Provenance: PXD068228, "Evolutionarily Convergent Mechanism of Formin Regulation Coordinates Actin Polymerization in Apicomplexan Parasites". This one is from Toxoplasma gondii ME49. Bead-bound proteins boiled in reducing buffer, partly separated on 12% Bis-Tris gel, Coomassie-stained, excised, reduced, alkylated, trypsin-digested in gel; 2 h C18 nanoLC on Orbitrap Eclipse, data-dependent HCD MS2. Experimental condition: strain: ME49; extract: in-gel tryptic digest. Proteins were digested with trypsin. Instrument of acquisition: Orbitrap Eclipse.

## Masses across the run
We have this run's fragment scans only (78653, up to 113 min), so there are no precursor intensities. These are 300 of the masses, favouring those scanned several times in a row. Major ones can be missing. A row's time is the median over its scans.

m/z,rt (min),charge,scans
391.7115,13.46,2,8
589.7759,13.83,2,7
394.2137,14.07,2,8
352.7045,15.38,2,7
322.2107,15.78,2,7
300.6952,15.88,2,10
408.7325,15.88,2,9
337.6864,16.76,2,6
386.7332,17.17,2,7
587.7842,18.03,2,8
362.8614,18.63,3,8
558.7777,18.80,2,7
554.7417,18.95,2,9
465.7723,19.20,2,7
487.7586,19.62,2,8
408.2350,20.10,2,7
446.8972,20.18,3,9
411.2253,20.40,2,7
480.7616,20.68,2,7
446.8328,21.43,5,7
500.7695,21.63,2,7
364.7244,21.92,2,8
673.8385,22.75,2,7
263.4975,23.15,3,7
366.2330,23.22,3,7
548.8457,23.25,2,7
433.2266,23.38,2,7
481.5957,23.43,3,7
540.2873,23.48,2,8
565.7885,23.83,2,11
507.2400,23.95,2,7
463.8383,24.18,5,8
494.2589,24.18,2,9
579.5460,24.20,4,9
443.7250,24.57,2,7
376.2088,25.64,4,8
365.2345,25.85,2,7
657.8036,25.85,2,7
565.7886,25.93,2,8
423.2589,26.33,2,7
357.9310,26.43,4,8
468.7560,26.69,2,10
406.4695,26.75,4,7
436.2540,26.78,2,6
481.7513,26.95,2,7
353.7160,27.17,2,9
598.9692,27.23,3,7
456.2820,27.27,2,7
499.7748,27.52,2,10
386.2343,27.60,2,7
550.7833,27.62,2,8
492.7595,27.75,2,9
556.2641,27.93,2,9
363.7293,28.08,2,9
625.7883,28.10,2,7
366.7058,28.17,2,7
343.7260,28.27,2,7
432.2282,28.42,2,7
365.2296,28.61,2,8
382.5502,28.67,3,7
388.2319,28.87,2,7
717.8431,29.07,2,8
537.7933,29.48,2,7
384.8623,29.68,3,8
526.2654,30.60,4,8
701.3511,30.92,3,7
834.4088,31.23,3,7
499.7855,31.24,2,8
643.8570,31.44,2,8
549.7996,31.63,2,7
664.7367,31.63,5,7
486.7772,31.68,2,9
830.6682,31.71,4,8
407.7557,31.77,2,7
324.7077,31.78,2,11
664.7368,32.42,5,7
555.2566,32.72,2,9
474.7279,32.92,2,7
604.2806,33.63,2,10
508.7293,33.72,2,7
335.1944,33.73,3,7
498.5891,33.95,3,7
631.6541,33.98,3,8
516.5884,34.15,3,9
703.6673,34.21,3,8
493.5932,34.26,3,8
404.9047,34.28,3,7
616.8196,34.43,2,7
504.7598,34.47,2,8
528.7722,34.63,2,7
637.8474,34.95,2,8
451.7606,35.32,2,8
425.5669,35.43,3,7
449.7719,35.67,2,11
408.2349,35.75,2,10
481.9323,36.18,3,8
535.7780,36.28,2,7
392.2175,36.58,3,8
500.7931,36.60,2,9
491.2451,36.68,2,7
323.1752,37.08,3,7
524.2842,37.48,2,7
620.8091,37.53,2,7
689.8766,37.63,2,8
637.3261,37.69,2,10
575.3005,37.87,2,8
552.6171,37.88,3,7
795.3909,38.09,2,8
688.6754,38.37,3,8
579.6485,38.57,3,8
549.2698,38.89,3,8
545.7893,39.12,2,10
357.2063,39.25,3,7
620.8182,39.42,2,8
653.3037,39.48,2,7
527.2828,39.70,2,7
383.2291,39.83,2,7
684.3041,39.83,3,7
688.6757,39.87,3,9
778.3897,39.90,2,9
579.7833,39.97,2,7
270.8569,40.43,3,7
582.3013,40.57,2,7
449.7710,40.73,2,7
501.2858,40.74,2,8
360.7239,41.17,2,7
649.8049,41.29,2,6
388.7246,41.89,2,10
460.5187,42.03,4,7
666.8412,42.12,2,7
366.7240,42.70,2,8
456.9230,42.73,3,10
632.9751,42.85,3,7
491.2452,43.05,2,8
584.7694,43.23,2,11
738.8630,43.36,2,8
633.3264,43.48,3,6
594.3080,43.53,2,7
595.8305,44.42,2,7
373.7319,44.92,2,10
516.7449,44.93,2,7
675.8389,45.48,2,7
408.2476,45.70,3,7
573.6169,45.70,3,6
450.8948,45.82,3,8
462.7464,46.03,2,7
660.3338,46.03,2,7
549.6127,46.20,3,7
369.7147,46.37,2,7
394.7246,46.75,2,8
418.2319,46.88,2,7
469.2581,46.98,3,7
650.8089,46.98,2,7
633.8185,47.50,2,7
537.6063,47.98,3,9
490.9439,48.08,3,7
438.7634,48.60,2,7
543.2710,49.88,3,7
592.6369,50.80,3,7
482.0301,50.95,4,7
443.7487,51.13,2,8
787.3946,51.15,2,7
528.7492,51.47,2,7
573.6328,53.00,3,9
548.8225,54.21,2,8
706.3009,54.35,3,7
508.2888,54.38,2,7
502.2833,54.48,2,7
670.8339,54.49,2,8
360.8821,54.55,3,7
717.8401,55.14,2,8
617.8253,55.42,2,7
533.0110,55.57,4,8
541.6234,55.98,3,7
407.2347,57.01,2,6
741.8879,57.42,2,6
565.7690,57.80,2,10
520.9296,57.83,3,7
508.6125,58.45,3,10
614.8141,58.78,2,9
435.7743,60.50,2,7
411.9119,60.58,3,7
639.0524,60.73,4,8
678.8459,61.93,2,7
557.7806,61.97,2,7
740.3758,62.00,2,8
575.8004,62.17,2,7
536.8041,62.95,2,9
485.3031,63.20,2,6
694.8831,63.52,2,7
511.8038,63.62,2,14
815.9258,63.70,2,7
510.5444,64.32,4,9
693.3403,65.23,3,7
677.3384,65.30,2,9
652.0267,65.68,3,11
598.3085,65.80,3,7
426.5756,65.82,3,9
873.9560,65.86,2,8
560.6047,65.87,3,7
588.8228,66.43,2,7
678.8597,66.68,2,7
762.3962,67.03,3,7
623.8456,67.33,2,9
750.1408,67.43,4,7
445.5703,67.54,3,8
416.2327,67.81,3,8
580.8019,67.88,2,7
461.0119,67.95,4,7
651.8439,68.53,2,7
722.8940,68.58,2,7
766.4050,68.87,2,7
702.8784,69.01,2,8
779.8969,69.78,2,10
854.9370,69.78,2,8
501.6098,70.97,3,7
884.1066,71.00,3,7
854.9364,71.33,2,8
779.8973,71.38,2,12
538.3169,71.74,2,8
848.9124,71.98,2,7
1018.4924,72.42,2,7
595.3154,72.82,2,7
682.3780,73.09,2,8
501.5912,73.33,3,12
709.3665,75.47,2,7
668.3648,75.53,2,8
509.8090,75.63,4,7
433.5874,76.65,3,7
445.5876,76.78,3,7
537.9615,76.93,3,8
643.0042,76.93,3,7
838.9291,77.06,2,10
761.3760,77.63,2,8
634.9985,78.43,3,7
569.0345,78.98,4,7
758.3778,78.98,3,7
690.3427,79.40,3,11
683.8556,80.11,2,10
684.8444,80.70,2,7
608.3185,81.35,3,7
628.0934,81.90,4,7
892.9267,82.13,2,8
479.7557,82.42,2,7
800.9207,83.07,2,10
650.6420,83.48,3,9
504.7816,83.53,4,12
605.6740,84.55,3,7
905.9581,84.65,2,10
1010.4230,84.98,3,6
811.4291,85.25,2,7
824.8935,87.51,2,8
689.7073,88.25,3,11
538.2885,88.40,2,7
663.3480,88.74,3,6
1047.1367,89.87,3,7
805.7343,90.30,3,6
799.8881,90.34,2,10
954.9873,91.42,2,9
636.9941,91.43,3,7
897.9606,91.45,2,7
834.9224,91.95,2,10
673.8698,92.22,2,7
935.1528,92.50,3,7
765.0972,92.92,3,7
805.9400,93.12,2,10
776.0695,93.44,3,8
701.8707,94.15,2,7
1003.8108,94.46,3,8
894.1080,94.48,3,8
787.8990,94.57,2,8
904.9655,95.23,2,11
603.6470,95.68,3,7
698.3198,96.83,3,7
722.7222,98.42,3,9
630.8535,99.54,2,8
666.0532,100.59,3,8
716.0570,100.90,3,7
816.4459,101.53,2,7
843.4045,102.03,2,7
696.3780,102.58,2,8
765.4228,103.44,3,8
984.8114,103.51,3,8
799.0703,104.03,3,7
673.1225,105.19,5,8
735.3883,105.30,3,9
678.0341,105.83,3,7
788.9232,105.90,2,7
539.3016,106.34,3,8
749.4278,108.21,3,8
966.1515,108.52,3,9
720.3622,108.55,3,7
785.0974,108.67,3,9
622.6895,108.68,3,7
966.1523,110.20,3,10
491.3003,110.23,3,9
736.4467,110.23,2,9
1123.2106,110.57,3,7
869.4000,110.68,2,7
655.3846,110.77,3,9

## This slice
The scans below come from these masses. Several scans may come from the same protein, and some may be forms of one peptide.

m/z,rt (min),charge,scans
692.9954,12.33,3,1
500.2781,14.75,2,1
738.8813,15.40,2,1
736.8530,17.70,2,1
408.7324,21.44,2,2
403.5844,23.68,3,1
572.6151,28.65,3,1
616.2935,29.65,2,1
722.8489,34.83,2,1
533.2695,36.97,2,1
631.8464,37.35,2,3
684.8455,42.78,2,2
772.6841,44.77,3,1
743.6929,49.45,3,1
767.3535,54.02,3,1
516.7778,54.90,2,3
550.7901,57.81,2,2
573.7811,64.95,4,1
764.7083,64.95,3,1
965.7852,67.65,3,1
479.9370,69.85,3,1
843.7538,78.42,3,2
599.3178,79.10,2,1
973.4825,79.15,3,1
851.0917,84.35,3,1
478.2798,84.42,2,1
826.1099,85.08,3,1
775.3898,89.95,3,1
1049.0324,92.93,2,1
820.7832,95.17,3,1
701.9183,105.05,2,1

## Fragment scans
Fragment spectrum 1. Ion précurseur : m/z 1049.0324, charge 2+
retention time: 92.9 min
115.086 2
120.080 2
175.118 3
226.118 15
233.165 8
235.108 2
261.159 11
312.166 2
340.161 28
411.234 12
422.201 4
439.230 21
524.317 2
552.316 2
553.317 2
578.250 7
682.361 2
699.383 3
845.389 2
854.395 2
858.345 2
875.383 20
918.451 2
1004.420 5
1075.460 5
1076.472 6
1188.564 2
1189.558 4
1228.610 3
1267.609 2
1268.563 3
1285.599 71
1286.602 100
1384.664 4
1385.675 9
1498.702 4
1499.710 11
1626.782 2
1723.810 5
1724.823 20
Fragment ions:
1286.602 → y11 13C
1285.599 → y11
340.161 → internal PQN
439.230 → internal PQNV
875.383 → y7
261.159 → b2
233.165 → a2
578.250 → y4
1076.472 → y9 13C
1004.420 → y8
1723.810 → y15
1075.460 → y9
1384.664 → y12
1498.702 → y13
1268.563 → y11-NH3
175.118 → y1
120.080 → immonium F
858.345 → y7-NH3
1626.782 → y14
Call: LFIPQNVPLAEPAEGC(+57.02)WR
Assignment confidence: almost certain
Protein: Uncharacterized protein (TGME49_234230, S8EWV4)

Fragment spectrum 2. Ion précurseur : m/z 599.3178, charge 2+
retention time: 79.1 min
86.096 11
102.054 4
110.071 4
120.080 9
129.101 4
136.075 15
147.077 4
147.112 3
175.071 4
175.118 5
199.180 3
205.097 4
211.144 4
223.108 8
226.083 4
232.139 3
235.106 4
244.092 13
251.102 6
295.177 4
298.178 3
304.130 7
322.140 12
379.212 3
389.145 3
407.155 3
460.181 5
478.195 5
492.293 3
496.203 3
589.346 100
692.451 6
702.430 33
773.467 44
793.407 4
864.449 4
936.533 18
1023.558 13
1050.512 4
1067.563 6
Fragment ions:
589.346 → y5
773.467 → y7
702.430 → y6
936.533 → y8
136.075 → immonium Y
244.092 → b3-H2O
1023.558 → y9
322.140 → internal SYA
86.096 → immonium L/I
120.080 → immonium F
223.108 → internal SY-CO
304.130 → internal SYA-H2O
251.102 → internal SY
175.118 → y1
478.195 → b5-H2O
175.071 → b2
295.177 → y5^2+
211.144 → internal LP
235.106 → internal YA
205.097 → internal FG
147.077 → a2
407.155 → b4-H2O
496.203 → b5
492.293 → y4
379.212 → y3
232.139 → y2
Call: SSSYALPLFGR
Assignment confidence: almost certain
Protein: Uncharacterized protein (TGME49_234230, S8EWV4)

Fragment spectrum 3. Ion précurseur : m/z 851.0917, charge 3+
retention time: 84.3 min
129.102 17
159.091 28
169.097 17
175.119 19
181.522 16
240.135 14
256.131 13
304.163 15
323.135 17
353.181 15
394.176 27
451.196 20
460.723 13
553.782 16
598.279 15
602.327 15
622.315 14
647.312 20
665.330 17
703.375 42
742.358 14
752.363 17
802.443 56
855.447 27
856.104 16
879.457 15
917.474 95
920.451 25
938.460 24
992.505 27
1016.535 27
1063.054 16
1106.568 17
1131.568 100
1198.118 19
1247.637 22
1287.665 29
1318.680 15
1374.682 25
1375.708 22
Fragment ions:
1131.568 → y10
917.474 → y8
802.443 → y7
703.375 → y6
1287.665 → y12
394.176 → b5-H2O
1016.535 → y9
920.451 → b11-H2O
1374.682 → y13
938.460 → b11
451.196 → b6-H2O
647.312 → b8-H2O
175.119 → y1
1106.568 → b13
323.135 → b4-H2O
169.097 → internal PA
665.330 → b8
752.363 → b9
602.327 → y5
304.163 → y2
240.135 → internal PAA
256.131 → a3
Call: EPGGAGPVSVSPAASGVDVDVTNALER
Assignment confidence: almost certain
Protein: Uncharacterized protein (TGME49_234230, S8EWV4)

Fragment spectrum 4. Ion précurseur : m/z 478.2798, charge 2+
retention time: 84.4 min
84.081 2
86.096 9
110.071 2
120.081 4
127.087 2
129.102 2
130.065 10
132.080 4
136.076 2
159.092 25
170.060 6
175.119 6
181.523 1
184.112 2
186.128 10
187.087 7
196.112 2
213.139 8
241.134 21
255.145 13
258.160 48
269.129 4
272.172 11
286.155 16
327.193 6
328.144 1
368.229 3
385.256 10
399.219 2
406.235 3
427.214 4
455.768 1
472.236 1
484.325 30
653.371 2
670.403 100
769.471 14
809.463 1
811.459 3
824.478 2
Fragment ions:
670.403 → y5
258.160 → a2
484.325 → y4
159.092 → immonium W
286.155 → b2
769.471 → y6
255.145 → y2-NH3
272.172 → y2
385.256 → y3
86.096 → immonium L/I
327.193 → y5-NH3^2+
175.119 → y1
368.229 → y3-NH3
653.371 → y5-NH3
472.236 → b3
Call: WVWVIPR
Assignment confidence: almost certain
Protein: Uncharacterized protein (TGME49_234230, S8EWV4)

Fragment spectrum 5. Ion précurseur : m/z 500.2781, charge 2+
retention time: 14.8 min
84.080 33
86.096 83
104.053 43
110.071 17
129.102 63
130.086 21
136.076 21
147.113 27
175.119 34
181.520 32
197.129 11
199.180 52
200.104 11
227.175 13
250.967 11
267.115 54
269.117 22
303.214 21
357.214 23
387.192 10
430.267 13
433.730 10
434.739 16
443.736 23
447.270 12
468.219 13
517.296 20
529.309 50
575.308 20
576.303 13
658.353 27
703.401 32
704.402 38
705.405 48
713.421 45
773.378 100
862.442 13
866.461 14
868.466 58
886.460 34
Fragment ions:
773.378 → y6
86.096 → immonium L/I
199.180 → a2
529.309 → y4
175.119 → y1
886.460 → y7
84.080 → immonium K-NH3
658.353 → y5
443.736 → y7^2+
303.214 → y2
227.175 → b2
387.192 → y6^2+
Call: ILDEPEKR
Assignment confidence: almost certain
Protein: Uncharacterized protein (TGME49_234230, S8EWV4)

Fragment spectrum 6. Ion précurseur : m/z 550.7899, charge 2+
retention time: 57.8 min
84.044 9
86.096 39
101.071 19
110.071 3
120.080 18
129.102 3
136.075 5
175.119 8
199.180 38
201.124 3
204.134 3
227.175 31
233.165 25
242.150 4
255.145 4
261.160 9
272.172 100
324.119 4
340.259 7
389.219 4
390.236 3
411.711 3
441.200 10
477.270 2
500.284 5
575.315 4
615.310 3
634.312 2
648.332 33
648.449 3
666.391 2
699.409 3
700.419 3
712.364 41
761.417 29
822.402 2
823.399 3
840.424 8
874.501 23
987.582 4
Fragment ions:
272.172 → y2
712.364 → y6
86.096 → immonium L/I
233.165 → a2
101.071 → immonium Q
120.080 → immonium F
441.200 → internal PDLD
84.044 → immonium Q-NH3
261.160 → b2
175.119 → y1
840.424 → y7
500.284 → y4
389.219 → b3
255.145 → y2-NH3
242.150 → internal LQ
615.310 → y5
823.399 → y7-NH3
411.711 → y7-H2O^2+
Call: FLQPDLDPR
Assignment confidence: almost certain
Protein: Uncharacterized protein (TGME49_234230, S8EWV4)

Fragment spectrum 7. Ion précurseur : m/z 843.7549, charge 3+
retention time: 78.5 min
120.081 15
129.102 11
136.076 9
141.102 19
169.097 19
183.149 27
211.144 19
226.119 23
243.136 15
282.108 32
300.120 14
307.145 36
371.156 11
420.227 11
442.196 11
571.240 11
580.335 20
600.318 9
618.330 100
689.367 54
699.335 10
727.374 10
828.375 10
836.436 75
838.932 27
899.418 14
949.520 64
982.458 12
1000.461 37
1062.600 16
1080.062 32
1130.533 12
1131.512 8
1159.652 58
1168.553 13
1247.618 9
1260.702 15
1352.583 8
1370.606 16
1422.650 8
Fragment ions:
618.330 → y5
836.436 → y7
949.520 → y8
1159.652 → y10
689.367 → y6
307.145 → y2
282.108 → b3-H2O
1080.062 → y19^2+
183.149 → internal PI-CO
226.119 → internal PQ
580.335 → y10^2+
141.102 → internal PA-CO
211.144 → internal PI
169.097 → internal PA
1062.600 → y9
1370.606 → b13
1260.702 → y11
120.081 → immonium F
300.120 → b3
571.240 → internal PQTDE
129.102 → y1-H2O
371.156 → b4
442.196 → internal PQTD
420.227 → y3
699.335 → internal PQTDEK
600.318 → y5-H2O
1352.583 → b13-H2O
Call: DSPAPQTDEKEATPILFAPTIC(+57.02)K
Assignment confidence: almost certain
Protein: Uncharacterized protein (TGME49_234230, S8EWV4)

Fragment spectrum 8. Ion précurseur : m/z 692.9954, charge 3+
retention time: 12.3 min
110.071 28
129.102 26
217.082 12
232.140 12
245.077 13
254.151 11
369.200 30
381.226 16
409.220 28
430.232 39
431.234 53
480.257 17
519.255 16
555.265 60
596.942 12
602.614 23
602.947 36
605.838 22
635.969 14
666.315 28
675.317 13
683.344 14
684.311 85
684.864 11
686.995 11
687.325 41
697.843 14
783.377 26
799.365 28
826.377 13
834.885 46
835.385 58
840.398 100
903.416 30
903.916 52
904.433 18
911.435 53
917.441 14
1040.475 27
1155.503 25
Fragment ions:
840.398 → y8
684.311 → y6
555.265 → y5
835.385 → y16^2+ 13C
911.435 → y9
903.916 → y17^2+ 13C
834.885 → y16^2+
687.325 → precursor-NH3^3+
602.947 → y17^3+ 13C
369.200 → y3
903.416 → y17^2+
110.071 → immonium H
799.365 → y15^2+
409.220 → b4
1040.475 → y10
783.377 → y7
1155.503 → y11
602.614 → y17^3+
480.257 → b5
519.255 → b10^2+
381.226 → a4
826.377 → y16-NH3^2+
245.077 → internal DE
232.140 → y2
217.082 → internal DE-CO
686.995 → precursor-H2O^3+
254.151 → b3-H2O
Call: ATVHAGEKQDEAGVEGEHGR
Assignment confidence: almost certain
Protein: Uncharacterized protein (TGME49_234230, S8EWV4)

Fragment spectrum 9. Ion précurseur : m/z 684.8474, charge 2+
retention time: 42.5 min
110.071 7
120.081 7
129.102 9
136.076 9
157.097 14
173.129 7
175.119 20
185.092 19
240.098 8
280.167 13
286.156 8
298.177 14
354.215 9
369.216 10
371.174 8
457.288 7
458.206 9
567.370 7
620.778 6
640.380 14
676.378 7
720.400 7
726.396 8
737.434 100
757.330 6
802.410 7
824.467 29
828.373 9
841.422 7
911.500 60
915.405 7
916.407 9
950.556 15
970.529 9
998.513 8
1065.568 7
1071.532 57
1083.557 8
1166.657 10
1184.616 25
Fragment ions:
737.434 → y7
911.500 → y9
1071.532 → y10
824.467 → y8
1184.616 → y11
175.119 → y1
185.092 → b2
640.380 → y6
298.177 → b3
157.097 → a2
280.167 → b3-H2O
369.216 → y7^2+
458.206 → b4
371.174 → internal PLC(+57.02)
720.400 → y7-NH3
Call: SPLC(+57.02)SSPPPSLAR
Assignment confidence: highly likely
Protein: Uncharacterized protein (TGME49_234230, S8EWV4)

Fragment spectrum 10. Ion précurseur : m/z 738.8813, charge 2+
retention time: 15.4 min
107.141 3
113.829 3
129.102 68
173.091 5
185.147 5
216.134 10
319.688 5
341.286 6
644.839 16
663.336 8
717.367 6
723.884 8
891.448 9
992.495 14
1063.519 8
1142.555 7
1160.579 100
Fragment ions:
1160.579 → y12
129.102 → y1-H2O
644.839 → y13^2+
992.495 → y10
216.134 → internal SK
891.448 → y9
1063.519 → y11
663.336 → y7
1142.555 → y12-H2O
173.091 → internal AT
Call: TSKPATEVSAATGEK
Assignment confidence: highly likely
Protein: Uncharacterized protein (TGME49_234230, S8EWV4)

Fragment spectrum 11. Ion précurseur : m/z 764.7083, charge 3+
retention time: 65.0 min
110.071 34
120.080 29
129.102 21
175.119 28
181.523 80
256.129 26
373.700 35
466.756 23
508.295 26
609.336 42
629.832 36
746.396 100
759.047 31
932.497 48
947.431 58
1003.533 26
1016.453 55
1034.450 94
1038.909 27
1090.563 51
Fragment ions:
746.396 → y6
1034.450 → b10
947.431 → b9
1016.453 → b10-H2O
1090.563 → y10
932.497 → y8
609.336 → y5
629.832 → y12^2+
373.700 → y6^2+
110.071 → immonium H
120.080 → immonium F
175.119 → y1
1003.533 → y9
256.129 → internal SPA
508.295 → y4
466.756 → y8^2+
Call: ALGDRDDGFSPASASVHTVFSR
Assignment confidence: highly likely
Protein: Uncharacterized protein (TGME49_234230, S8EWV4)

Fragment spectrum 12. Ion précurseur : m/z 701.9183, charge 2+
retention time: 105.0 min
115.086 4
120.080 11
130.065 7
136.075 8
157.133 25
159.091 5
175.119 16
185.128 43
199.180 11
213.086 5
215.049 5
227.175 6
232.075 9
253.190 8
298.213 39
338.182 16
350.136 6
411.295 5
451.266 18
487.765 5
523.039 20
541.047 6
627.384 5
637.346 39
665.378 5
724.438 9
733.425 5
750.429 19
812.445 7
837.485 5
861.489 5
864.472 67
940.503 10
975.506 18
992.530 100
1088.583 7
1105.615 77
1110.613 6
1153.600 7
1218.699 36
Fragment ions:
992.530 → y7
1105.615 → y8
864.472 → y6
185.128 → b2
637.346 → y4
298.213 → b3
1218.699 → y9
157.133 → a2
750.429 → y5
451.266 → y3
975.506 → y7-NH3
175.119 → y1
338.182 → y2
199.180 → internal LL-CO
136.075 → immonium Y
1088.583 → y8-NH3
227.175 → internal LL
159.091 → immonium W
411.295 → b4
Call: ALLLQNLWIYR
Assignment confidence: highly likely
Protein: Uncharacterized protein (TGME49_234230, S8EWV4)

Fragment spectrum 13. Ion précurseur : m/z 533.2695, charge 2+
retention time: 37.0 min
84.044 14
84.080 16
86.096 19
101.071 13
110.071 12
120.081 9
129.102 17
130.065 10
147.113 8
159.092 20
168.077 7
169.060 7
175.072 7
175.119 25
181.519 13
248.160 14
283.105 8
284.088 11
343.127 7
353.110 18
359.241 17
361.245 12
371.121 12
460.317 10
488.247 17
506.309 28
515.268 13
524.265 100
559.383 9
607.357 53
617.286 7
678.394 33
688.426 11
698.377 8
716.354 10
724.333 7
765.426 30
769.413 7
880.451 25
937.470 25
Fragment ions:
524.265 → precursor-H2O^2+
607.357 → y5
678.394 → y6
765.426 → y7
506.309 → y4
880.451 → y8
175.119 → y1
937.470 → y9
86.096 → immonium L/I
359.241 → y3
84.044 → immonium Q-NH3
101.071 → a1
371.121 → b4-NH3
284.088 → b3-NH3
120.081 → immonium F
283.105 → b3-H2O
169.060 → b2-NH3
168.077 → b2-H2O
Call: QGDSATFALR
Assignment confidence: almost certain
Protein: Uncharacterized protein (TGME49_234230, S8EWV4)
Another precursor seems to contribute: KGHEQGSWEVVLTK, 3+, precursor 533.28. Ions: y1 147.113, y2 248.160, y3 361.245, y4 460.317, y5 559.383, y6 688.426, b7 724.333

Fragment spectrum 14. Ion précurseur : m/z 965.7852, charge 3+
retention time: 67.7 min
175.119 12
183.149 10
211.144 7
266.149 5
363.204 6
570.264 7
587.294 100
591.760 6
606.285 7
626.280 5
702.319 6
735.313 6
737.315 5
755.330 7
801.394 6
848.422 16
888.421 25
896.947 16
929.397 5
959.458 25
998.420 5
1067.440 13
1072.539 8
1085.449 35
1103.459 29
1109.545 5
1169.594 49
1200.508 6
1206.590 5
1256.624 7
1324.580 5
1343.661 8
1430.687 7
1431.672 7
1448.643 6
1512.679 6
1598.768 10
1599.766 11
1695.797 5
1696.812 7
Fragment ions:
587.294 → y4
1169.594 → y10
1085.449 → b12-H2O
1103.459 → b12
888.421 → y7
959.458 → y8
848.422 → y16^2+
896.947 → y17^2+
175.119 → y1
1599.766 → y15 13C
1598.768 → y15
183.149 → internal PL-CO
1343.661 → y12
1072.539 → y9
570.264 → y4-NH3
211.144 → internal PL
1430.687 → y13
1256.624 → y11
755.330 → b8
363.204 → internal PPPA
702.319 → y5
801.394 → y6
591.760 → b13-H2O^2+
1200.508 → b13
998.420 → b11-H2O
929.397 → b10
737.315 → b8-H2O
266.149 → internal PPA
Call: ASSSPSHTSSSSPPPASSSPLASVDPWER
Assignment confidence: almost certain
Protein: Uncharacterized protein (TGME49_234230, S8EWV4)

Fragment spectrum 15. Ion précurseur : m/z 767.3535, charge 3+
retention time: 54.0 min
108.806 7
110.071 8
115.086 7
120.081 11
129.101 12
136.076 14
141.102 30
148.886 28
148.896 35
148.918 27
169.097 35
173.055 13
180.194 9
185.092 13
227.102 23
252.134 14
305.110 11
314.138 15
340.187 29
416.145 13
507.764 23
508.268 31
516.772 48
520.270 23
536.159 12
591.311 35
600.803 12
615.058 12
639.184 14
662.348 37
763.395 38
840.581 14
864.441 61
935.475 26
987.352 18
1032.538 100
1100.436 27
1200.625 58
Fragment ions:
1032.538 → y11
864.441 → y9
1200.625 → y13
516.772 → y11^2+
763.395 → y8
662.348 → y7
591.311 → y6
169.097 → internal PA
141.102 → internal PA-CO
340.187 → internal PEL
1100.436 → b10
935.475 → y10
507.764 → y11-H2O^2+
520.270 → y5
227.102 → internal PE
987.352 → b9
173.055 → b2
185.092 → internal SP
416.145 → b4
129.101 → y1-H2O
600.803 → y13^2+
Call: GDDQEESPELPAPATTAASQASK
Assignment confidence: almost certain
Protein: Uncharacterized protein (TGME49_234230, S8EWV4)

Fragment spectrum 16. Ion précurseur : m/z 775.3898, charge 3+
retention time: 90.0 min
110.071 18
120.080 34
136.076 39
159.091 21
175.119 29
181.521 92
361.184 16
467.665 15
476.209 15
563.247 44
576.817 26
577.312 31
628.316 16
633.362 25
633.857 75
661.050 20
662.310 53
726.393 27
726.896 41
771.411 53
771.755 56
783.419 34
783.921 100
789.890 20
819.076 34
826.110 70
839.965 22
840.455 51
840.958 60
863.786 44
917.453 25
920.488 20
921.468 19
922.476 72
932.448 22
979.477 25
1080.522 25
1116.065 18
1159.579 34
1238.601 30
Fragment ions:
922.476 → y8
662.310 → y6
563.247 → y5
120.080 → immonium F
1238.601 → y12
175.119 → y1
1080.522 → y10
789.890 → y16-H2O^2+
361.184 → y3
476.209 → y4
Call: GSPAVSASASSLASASAFLVSDGER
Assignment confidence: highly likely
Protein: Uncharacterized protein (TGME49_234230, S8EWV4)

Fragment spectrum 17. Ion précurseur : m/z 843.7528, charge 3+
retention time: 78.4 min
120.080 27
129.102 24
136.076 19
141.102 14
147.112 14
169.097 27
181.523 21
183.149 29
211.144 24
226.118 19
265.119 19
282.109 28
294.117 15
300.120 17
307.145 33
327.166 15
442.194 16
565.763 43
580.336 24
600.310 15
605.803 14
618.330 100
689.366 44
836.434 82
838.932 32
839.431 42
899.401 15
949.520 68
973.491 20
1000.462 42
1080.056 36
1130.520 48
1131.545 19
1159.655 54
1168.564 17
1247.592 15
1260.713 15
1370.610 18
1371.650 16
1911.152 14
Same precursor as scan 7 and at about the same time. Recurring here: that scan's y5, y6, y7, y8, y10, y10^2+, y11 and y19^2+.
Fragment ions:
618.330 → y5
836.434 → y7
949.520 → y8
1159.655 → y10
689.366 → y6
1080.056 → y19^2+
307.145 → y2
183.149 → internal PI-CO
282.109 → b3-H2O
120.080 → immonium F
169.097 → internal PA
129.102 → y1-H2O
211.144 → internal PI
580.336 → y10^2+
226.118 → internal PQ
1370.610 → b13
300.120 → b3
442.194 → internal PQTD
1260.713 → y11
327.166 → internal PQT
141.102 → internal PA-CO
147.112 → y1
Call: DSPAPQTDEKEATPILFAPTIC(+57.02)K
Assignment confidence: highly likely
Protein: Uncharacterized protein (TGME49_234230, S8EWV4)

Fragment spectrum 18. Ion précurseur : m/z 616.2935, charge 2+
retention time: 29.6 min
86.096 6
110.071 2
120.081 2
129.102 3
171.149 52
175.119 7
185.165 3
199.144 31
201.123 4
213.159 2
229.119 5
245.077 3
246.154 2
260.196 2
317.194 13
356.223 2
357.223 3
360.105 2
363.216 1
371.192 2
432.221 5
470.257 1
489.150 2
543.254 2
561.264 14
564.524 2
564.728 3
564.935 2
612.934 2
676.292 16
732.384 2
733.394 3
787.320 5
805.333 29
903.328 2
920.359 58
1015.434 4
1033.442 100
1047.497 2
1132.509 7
Fragment ions:
1033.442 → y9
920.359 → y8
171.149 → a2
199.144 → b2
805.333 → y7
676.292 → y6
561.264 → y5
317.194 → y3
1132.509 → y10
175.119 → y1
86.096 → immonium L/I
229.119 → internal LD
432.221 → y4
787.320 → y7-H2O
201.123 → internal LD-CO
1015.434 → y9-H2O
185.165 → internal VL-CO
245.077 → internal DE
903.328 → y8-NH3
360.105 → internal DED
543.254 → y5-H2O
246.154 → y2
213.159 → internal VL
489.150 → internal DEDE
Call: VVLDEDEDAAR
Assignment confidence: almost certain
Protein: Uncharacterized protein (TGME49_234230, S8EWV4)

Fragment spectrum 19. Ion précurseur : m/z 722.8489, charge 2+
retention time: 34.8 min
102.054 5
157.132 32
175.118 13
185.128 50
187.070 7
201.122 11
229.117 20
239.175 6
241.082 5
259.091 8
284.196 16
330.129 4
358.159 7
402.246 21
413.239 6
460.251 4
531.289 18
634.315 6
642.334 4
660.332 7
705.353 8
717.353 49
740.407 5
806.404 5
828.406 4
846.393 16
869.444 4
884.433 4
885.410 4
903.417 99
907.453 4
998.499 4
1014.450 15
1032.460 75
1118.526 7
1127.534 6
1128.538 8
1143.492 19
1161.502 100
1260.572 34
Fragment ions:
1161.502 → y11
903.417 → y9
1032.460 → y10
185.128 → b2
717.353 → y7
1260.572 → y12
157.132 → a2
402.246 → y4
229.117 → internal VE
1143.492 → y11-H2O
531.289 → y5
846.393 → y8
284.196 → b3
1014.450 → y10-H2O
175.118 → y1
201.122 → internal VE-CO
259.091 → internal EE
358.159 → internal VEE
187.070 → internal EG
660.332 → y6
413.239 → b4
241.082 → internal EE-H2O
102.054 → immonium E
885.410 → y9-H2O
Call: ALVEEGEGEEGAVR
Assignment confidence: almost certain
Protein: Uncharacterized protein (TGME49_234230, S8EWV4)

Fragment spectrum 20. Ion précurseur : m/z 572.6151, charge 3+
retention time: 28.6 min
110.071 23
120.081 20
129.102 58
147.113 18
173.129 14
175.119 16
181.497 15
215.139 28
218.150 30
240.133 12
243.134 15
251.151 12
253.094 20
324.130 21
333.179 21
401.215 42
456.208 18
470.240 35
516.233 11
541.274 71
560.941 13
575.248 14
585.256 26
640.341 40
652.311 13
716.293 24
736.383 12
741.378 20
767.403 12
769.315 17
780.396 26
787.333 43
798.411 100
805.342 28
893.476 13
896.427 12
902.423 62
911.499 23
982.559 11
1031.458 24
Fragment ions:
798.411 → y8
541.274 → y5
129.102 → y1-H2O
787.333 → b7-H2O
640.341 → y6
470.240 → y4
218.150 → y2
805.342 → b7
585.256 → b5-H2O
780.396 → y8-H2O
716.293 → b6-H2O
110.071 → immonium H
911.499 → y9
333.179 → y3
324.130 → internal AHD
253.094 → internal HD
741.378 → y7
147.113 → y1
456.208 → b4-H2O
893.476 → y9-H2O
Call: ETKDEMALGTVAHDAK
Assignment confidence: almost certain
Protein: Uncharacterized protein (TGME49_234230, S8EWV4)

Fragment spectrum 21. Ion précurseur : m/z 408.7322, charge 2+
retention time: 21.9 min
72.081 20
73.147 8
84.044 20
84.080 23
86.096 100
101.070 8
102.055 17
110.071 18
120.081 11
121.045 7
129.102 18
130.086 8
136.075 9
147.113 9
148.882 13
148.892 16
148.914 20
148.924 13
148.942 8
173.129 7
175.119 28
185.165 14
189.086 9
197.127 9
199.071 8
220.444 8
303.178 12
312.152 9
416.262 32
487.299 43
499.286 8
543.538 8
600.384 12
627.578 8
Fragment ions:
86.096 → immonium L/I
487.299 → y4
416.262 → y3
175.119 → y1
84.044 → immonium E-H2O
102.055 → a1
600.384 → y5
303.178 → y2
312.152 → b3-H2O
189.086 → a2
101.070 → immonium Q
199.071 → b2-H2O
Call: ESLALQR
Assignment confidence: almost certain
Protein: Uncharacterized protein (TGME49_234230, S8EWV4)

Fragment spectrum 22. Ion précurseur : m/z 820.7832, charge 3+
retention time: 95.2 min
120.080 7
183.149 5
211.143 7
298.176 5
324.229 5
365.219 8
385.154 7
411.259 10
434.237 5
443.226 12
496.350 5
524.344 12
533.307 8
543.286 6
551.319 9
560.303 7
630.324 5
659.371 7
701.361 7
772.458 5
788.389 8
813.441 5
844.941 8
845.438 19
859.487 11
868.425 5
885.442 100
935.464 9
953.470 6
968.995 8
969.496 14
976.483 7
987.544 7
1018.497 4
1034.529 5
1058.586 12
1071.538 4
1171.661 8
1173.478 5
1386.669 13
Fragment ions:
885.442 → y9
969.496 → y20^2+ 13C
1386.669 → y14
524.344 → b5
443.226 → y9^2+
411.259 → b4
551.319 → internal PPVASV
968.995 → y20^2+
788.389 → y8
365.219 → internal PPVA
211.143 → internal PL
701.361 → y7
543.286 → y5
298.176 → b3
630.324 → y6
496.350 → a5
183.149 → internal PL-CO
868.425 → y9-NH3
324.229 → internal PLL
1071.538 → y11
Call: LSPLLPPVASVPSMSVPSASPSSPR
Assignment confidence: highly likely
Protein: Uncharacterized protein (TGME49_234230, S8EWV4)

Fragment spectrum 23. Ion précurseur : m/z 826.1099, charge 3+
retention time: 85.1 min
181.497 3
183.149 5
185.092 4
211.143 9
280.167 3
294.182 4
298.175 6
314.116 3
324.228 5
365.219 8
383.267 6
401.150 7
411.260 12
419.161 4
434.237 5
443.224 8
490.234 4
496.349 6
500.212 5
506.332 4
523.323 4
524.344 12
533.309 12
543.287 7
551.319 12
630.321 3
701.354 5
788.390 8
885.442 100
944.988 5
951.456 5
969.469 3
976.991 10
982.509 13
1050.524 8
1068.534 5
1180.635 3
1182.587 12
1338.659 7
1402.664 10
Against scan 22, this peptide measures about 15.98 Da heavier. The peaks in common include that scan's b4, b5, y5, y6, y7, y8, y9 and y9^2+. Shifted by that mass, divided by the ion's charge: scan 22's y14 to 1402.664, y20^2+ to 976.991.
Fragment ions:
885.442 → y9
524.344 → b5
411.260 → b4
551.319 → internal PPVASV
976.991 → y20^2+
1402.664 → y14
211.143 → internal PL
365.219 → internal PPVA
788.390 → y8
443.224 → y9^2+
1338.659 → y14-CH4SO
543.287 → y5
496.349 → a5
383.267 → a4
298.175 → b3
324.228 → internal PLL
701.354 → y7
944.988 → y20-CH4SO^2+
183.149 → internal PL-CO
419.161 → internal PSM(+15.99)S
506.332 → b5-H2O
294.182 → internal PPV
185.092 → internal SP
280.167 → b3-H2O
630.321 → y6
Call: LSPLLPPVASVPSM(+15.99)SVPSASPSSPR
Assignment confidence: highly likely
Protein: Uncharacterized protein (TGME49_234230, S8EWV4)

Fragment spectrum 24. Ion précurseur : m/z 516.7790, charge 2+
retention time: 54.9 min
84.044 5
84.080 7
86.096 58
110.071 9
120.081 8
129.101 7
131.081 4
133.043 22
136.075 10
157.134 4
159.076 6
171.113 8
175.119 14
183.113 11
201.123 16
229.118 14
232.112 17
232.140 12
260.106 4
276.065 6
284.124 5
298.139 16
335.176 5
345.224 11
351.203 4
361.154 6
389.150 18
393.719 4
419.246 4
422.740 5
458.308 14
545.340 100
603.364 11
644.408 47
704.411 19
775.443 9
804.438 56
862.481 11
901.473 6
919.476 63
Fragment ions:
545.340 → y5
86.096 → immonium L/I
804.438 → y7
644.408 → y6
133.043 → immonium C(cam)
389.150 → b3
232.112 → internal C(+57.02)V-CO
201.123 → a2
458.308 → y4
175.119 → y1
229.118 → b2
232.140 → y2
345.224 → y3
171.113 → internal IG
276.065 → internal DC(+57.02)
361.154 → a3
260.106 → internal C(+57.02)V
393.719 → y7-H2O^2+
Call: LDC(+57.02)VSLIGR
Assignment confidence: almost certain
Protein: Uncharacterized protein (TGME49_234230, S8EWV4)

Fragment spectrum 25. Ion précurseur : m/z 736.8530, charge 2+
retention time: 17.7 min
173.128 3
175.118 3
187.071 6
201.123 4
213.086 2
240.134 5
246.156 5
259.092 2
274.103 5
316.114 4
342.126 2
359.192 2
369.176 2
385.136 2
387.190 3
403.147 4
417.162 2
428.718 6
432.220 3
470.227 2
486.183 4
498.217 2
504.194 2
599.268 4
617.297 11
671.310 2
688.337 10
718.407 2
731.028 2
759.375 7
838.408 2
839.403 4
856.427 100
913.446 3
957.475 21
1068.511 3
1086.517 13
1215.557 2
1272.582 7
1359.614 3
Fragment ions:
856.427 → y9
957.475 → y10
1086.517 → y11
617.297 → y6
688.337 → y7
759.375 → y8
1272.582 → y13
187.071 → internal GE
428.718 → y9^2+
274.103 → internal SGE
240.134 → b3-H2O
246.156 → y2
403.147 → internal SGEE
839.403 → y9-NH3
599.268 → b6-H2O
316.114 → internal GEE
201.123 → b2
1359.614 → y14
1068.511 → y11-H2O
432.220 → y4
387.190 → b4
173.128 → a2
175.118 → y1
259.092 → internal EE
359.192 → a4
369.176 → b4-H2O
1215.557 → y12
417.162 → internal GEET
671.310 → y7-NH3
498.217 → b5-H2O
Call: LSGEETPAAGQGEAR
Assignment confidence: almost certain
Protein: Uncharacterized protein (TGME49_234230, S8EWV4)

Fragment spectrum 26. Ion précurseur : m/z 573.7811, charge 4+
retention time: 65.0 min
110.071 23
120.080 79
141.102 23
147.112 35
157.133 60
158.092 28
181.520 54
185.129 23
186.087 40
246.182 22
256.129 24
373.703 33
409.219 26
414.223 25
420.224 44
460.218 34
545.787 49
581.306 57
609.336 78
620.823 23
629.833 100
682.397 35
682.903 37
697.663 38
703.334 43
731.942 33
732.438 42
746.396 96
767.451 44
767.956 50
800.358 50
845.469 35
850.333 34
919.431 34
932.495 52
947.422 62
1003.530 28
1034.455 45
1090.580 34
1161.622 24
The same neutral mass as scan 11, at another charge and at about the same time. Shared peaks include that scan's b10, y5, y6, y6^2+, y8, y9, y10 and y12^2+.
Fragment ions:
629.833 → y12^2+
746.396 → y6
120.080 → immonium F
609.336 → y5
947.422 → b9
157.133 → a2
581.306 → y11^2+
932.495 → y8
800.358 → b8
545.787 → y10^2+
1034.455 → b10
420.224 → y12^3+
703.334 → y20^3+
845.469 → y7
1090.580 → y10
919.431 → a9
373.703 → y6^2+
158.092 → y1-NH3
1003.530 → y9
409.219 → y3
256.129 → internal SPA
110.071 → immonium H
185.129 → b2
620.823 → y12-H2O^2+
Call: ALGDRDDGFSPASASVHTVFSR
Assignment confidence: almost certain
Protein: Uncharacterized protein (TGME49_234230, S8EWV4)

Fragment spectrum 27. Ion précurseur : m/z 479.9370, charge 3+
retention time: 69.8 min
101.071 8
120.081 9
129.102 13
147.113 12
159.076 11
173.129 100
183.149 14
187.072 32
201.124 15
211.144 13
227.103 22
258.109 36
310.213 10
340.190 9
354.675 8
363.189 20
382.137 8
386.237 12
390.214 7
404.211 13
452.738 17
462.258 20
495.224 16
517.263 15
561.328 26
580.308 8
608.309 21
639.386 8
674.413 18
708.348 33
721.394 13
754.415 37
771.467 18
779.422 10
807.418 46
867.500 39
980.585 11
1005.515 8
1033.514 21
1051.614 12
Fragment ions:
173.129 → a2
867.500 → y7
754.415 → y6
258.109 → internal GEA
495.224 → internal IDEH
201.124 → b2
129.102 → y1-H2O
1051.614 → y9
147.113 → y1
980.585 → y8
639.386 → y5
382.137 → internal DEH
Call: TVGEALIDEHLLK
Assignment confidence: almost certain
Protein: Uncharacterized protein (TGME49_234230, S8EWV4)
Another precursor seems to contribute: GHRIDEVPELPLVVSEK, 4+, precursor 480.02. Ions: y3 363.189, y4 462.258, y5 561.328, y6 674.413, b6 708.348, y7 771.467, b7 807.418, b9 1033.514

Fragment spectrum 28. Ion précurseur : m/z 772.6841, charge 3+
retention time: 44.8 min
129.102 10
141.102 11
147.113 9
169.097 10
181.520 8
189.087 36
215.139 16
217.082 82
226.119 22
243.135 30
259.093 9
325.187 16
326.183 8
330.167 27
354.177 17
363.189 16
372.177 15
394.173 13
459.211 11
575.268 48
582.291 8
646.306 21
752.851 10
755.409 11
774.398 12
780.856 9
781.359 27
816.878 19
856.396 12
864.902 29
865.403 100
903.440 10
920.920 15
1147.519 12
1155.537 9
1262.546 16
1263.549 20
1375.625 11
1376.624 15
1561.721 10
Fragment ions:
217.082 → b2
575.268 → y5
189.087 → a2
243.135 → internal EL
864.902 → y17^2+
330.167 → b3
226.119 → internal PAG
646.306 → y6
1263.549 → y11 13C
354.177 → internal PAGGA
215.139 → internal EL-CO
363.189 → y3
1262.546 → y11
1376.624 → y12 13C
920.920 → y18-NH3^2+
372.177 → internal ELE
1147.519 → y10
856.396 → y17-NH3^2+
774.398 → y7
1375.625 → y12
459.211 → b4
141.102 → internal PA-CO
903.440 → y8
129.102 → y1-H2O
169.097 → internal PA
259.093 → internal EE
147.113 → y1
780.856 → y15^2+
Call: SELEEPAGGALDEDEKAPDSEK
Assignment confidence: almost certain
Protein: Uncharacterized protein (TGME49_234230, S8EWV4)

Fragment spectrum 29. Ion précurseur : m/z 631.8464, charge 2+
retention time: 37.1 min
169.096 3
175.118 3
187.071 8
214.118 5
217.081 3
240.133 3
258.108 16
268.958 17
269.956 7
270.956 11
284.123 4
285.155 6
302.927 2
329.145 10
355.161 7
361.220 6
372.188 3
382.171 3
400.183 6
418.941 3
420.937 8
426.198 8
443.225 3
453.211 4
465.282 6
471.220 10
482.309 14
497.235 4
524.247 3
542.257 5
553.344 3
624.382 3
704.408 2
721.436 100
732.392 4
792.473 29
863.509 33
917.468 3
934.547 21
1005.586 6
Fragment ions:
721.436 → y7
863.509 → y9
792.473 → y8
934.547 → y10
258.108 → b3
482.309 → y4
471.220 → b6
329.145 → b4
187.071 → b2
465.282 → y4-NH3
361.220 → y7^2+
285.155 → internal AAAA
400.183 → b5
1005.586 → y11
214.118 → internal AAA
542.257 → b7
453.211 → b6-H2O
372.188 → a5
553.344 → y5
443.225 → a6
382.171 → b5-H2O
624.382 → y6
169.096 → internal AP
524.247 → b7-H2O
240.133 → internal AAP
175.118 → y1
704.408 → y7-NH3
Call: GEAAAAAPAAPPLR
Assignment confidence: almost certain
Protein: Uncharacterized protein (TGME49_234230, S8EWV4)

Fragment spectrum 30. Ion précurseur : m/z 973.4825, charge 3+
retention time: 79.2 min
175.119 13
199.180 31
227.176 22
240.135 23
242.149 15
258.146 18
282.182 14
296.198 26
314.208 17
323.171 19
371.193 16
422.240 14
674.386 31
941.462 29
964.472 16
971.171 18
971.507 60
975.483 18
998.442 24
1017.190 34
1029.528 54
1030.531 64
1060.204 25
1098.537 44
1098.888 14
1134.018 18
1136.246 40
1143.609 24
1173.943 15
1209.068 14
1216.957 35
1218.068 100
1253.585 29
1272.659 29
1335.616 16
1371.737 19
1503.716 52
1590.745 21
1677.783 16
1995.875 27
Fragment ions:
1218.068 → y23^2+
1503.716 → y13
199.180 → a2
674.386 → y5
1253.585 → y24^2+
1995.875 → y18
296.198 → b3-H2O
998.442 → y18^2+
240.135 → internal APA
227.176 → b2
1590.745 → y14
975.483 → y8
1134.018 → y21^2+
258.146 → y2-H2O
314.208 → b3
1677.783 → y15
1335.616 → y11
1209.068 → y23-H2O^2+
Call: LLSVAPAATVSAC(+57.02)SSPASC(+57.02)LGEDLREEK
Assignment confidence: highly likely
Protein: Uncharacterized protein (TGME49_234230, S8EWV4)

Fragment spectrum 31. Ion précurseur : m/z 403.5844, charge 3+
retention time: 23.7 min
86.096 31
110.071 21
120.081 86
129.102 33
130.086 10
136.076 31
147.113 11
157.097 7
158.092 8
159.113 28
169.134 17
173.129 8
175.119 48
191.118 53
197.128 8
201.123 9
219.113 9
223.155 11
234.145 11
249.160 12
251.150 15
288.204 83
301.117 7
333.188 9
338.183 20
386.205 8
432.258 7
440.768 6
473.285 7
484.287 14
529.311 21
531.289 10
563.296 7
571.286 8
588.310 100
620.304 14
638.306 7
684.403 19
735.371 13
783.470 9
Fragment ions:
129.102 → y1-H2O
86.096 → immonium L/I
110.071 → immonium H
684.403 → y6
484.287 → y4
147.113 → y1
234.145 → y2
130.086 → y1-NH3
783.470 → y7
440.768 → y8^2+
Call: KLSPVTVHISK
Assignment confidence: almost certain
Protein: Uncharacterized protein (TGME49_234230, S8EWV4)

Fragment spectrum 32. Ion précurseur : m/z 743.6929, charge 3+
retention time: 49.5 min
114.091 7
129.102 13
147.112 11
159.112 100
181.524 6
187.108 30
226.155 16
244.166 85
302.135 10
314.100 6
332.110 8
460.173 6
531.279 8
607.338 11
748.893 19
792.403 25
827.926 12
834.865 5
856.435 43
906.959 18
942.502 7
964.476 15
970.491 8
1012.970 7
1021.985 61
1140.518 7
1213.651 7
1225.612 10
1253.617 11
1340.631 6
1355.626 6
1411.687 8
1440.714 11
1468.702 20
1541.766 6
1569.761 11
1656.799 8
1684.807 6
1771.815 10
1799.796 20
Fragment ions:
159.112 → a2
244.166 → y2
1021.985 → y20^2+
856.435 → y17^2+
187.108 → b2
792.403 → y15^2+
748.893 → y14^2+
906.959 → y18^2+
226.155 → y2-H2O
964.476 → y19^2+
129.102 → y1-H2O
827.926 → y16^2+
147.112 → y1
607.338 → y11^2+
302.135 → b3
332.110 → internal DDT
1012.970 → y20-H2O^2+
1213.651 → y11
314.100 → internal DDT-H2O
Call: SVDDTGASPADERDASLQGIPK
Assignment confidence: highly likely
Protein: Uncharacterized protein (TGME49_234230, S8EWV4)

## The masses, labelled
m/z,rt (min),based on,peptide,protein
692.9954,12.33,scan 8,ATVHAGEKQDEAGVEGEHGR,Uncharacterized protein (S8EWV4)
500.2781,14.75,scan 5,ILDEPEKR,Uncharacterized protein (S8EWV4)
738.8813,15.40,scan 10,TSKPATEVSAATGEK,Uncharacterized protein (S8EWV4)
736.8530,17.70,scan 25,LSGEETPAAGQGEAR,Uncharacterized protein (S8EWV4)
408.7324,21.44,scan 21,ESLALQR,Uncharacterized protein (S8EWV4)
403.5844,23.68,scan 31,KLSPVTVHISK,Uncharacterized protein (S8EWV4)
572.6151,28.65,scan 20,ETKDEMALGTVAHDAK,Uncharacterized protein (S8EWV4)
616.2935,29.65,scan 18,VVLDEDEDAAR,Uncharacterized protein (S8EWV4)
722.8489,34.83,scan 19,ALVEEGEGEEGAVR,Uncharacterized protein (S8EWV4)
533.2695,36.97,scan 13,QGDSATFALR,Uncharacterized protein (S8EWV4)
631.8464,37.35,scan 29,GEAAAAAPAAPPLR,Uncharacterized protein (S8EWV4)
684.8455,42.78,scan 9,SPLC(+57.02)SSPPPSLAR,Uncharacterized protein (S8EWV4)
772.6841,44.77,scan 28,SELEEPAGGALDEDEKAPDSEK,Uncharacterized protein (S8EWV4)
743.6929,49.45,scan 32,SVDDTGASPADERDASLQGIPK,Uncharacterized protein (S8EWV4)
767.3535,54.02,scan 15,GDDQEESPELPAPATTAASQASK,Uncharacterized protein (S8EWV4)
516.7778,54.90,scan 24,LDC(+57.02)VSLIGR,Uncharacterized protein (S8EWV4)
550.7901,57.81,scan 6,FLQPDLDPR,Uncharacterized protein (S8EWV4)
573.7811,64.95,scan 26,ALGDRDDGFSPASASVHTVFSR,Uncharacterized protein (S8EWV4)
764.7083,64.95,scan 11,ALGDRDDGFSPASASVHTVFSR,Uncharacterized protein (S8EWV4)
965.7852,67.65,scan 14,ASSSPSHTSSSSPPPASSSPLASVDPWER,Uncharacterized protein (S8EWV4)
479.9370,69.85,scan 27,TVGEALIDEHLLK,Uncharacterized protein (S8EWV4)
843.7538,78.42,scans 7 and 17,DSPAPQTDEKEATPILFAPTIC(+57.02)K,Uncharacterized protein (S8EWV4)
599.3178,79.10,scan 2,SSSYALPLFGR,Uncharacterized protein (S8EWV4)
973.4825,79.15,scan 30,LLSVAPAATVSAC(+57.02)SSPASC(+57.02)LGEDLREEK,Uncharacterized protein (S8EWV4)
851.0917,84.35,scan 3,EPGGAGPVSVSPAASGVDVDVTNALER,Uncharacterized protein (S8EWV4)
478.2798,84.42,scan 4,WVWVIPR,Uncharacterized protein (S8EWV4)
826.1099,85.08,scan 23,LSPLLPPVASVPSM(+15.99)SVPSASPSSPR,Uncharacterized protein (S8EWV4)
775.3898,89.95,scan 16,GSPAVSASASSLASASAFLVSDGER,Uncharacterized protein (S8EWV4)
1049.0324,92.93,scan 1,LFIPQNVPLAEPAEGC(+57.02)WR,Uncharacterized protein (S8EWV4)
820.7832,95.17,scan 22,LSPLLPPVASVPSMSVPSASPSSPR,Uncharacterized protein (S8EWV4)
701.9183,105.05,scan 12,ALLLQNLWIYR,Uncharacterized protein (S8EWV4)

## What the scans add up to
- Scans 1, 2, 3, 4, 5, 6, 7, 8, 9, 10, 11, 12, 13, 14, 15, 16, 17, 18, 19, 20, 21, 22, 23, 24, 25, 26, 27, 28, 29, 30, 31 and 32: 29 peptides of Uncharacterized protein (TGME49_234230, S8EWV4). These scans cover residues 2213-2220, 2235-2245, 2425-2437, 2474-2498, 2617-2639, 2757-2783, 2814-2820, 2999-3016, 3021-3033, 3053-3095, 3190-3204, 3225-3239, 3252-3273, 3328-3341, 3407-3413, 3456-3477, 3684-3726, 3890-3909, 3949-3964, 3971-3979, 4101-4122, 4135-4162, 4223-4233, 4292-4302 and 4408-4442 of its 4628 residues.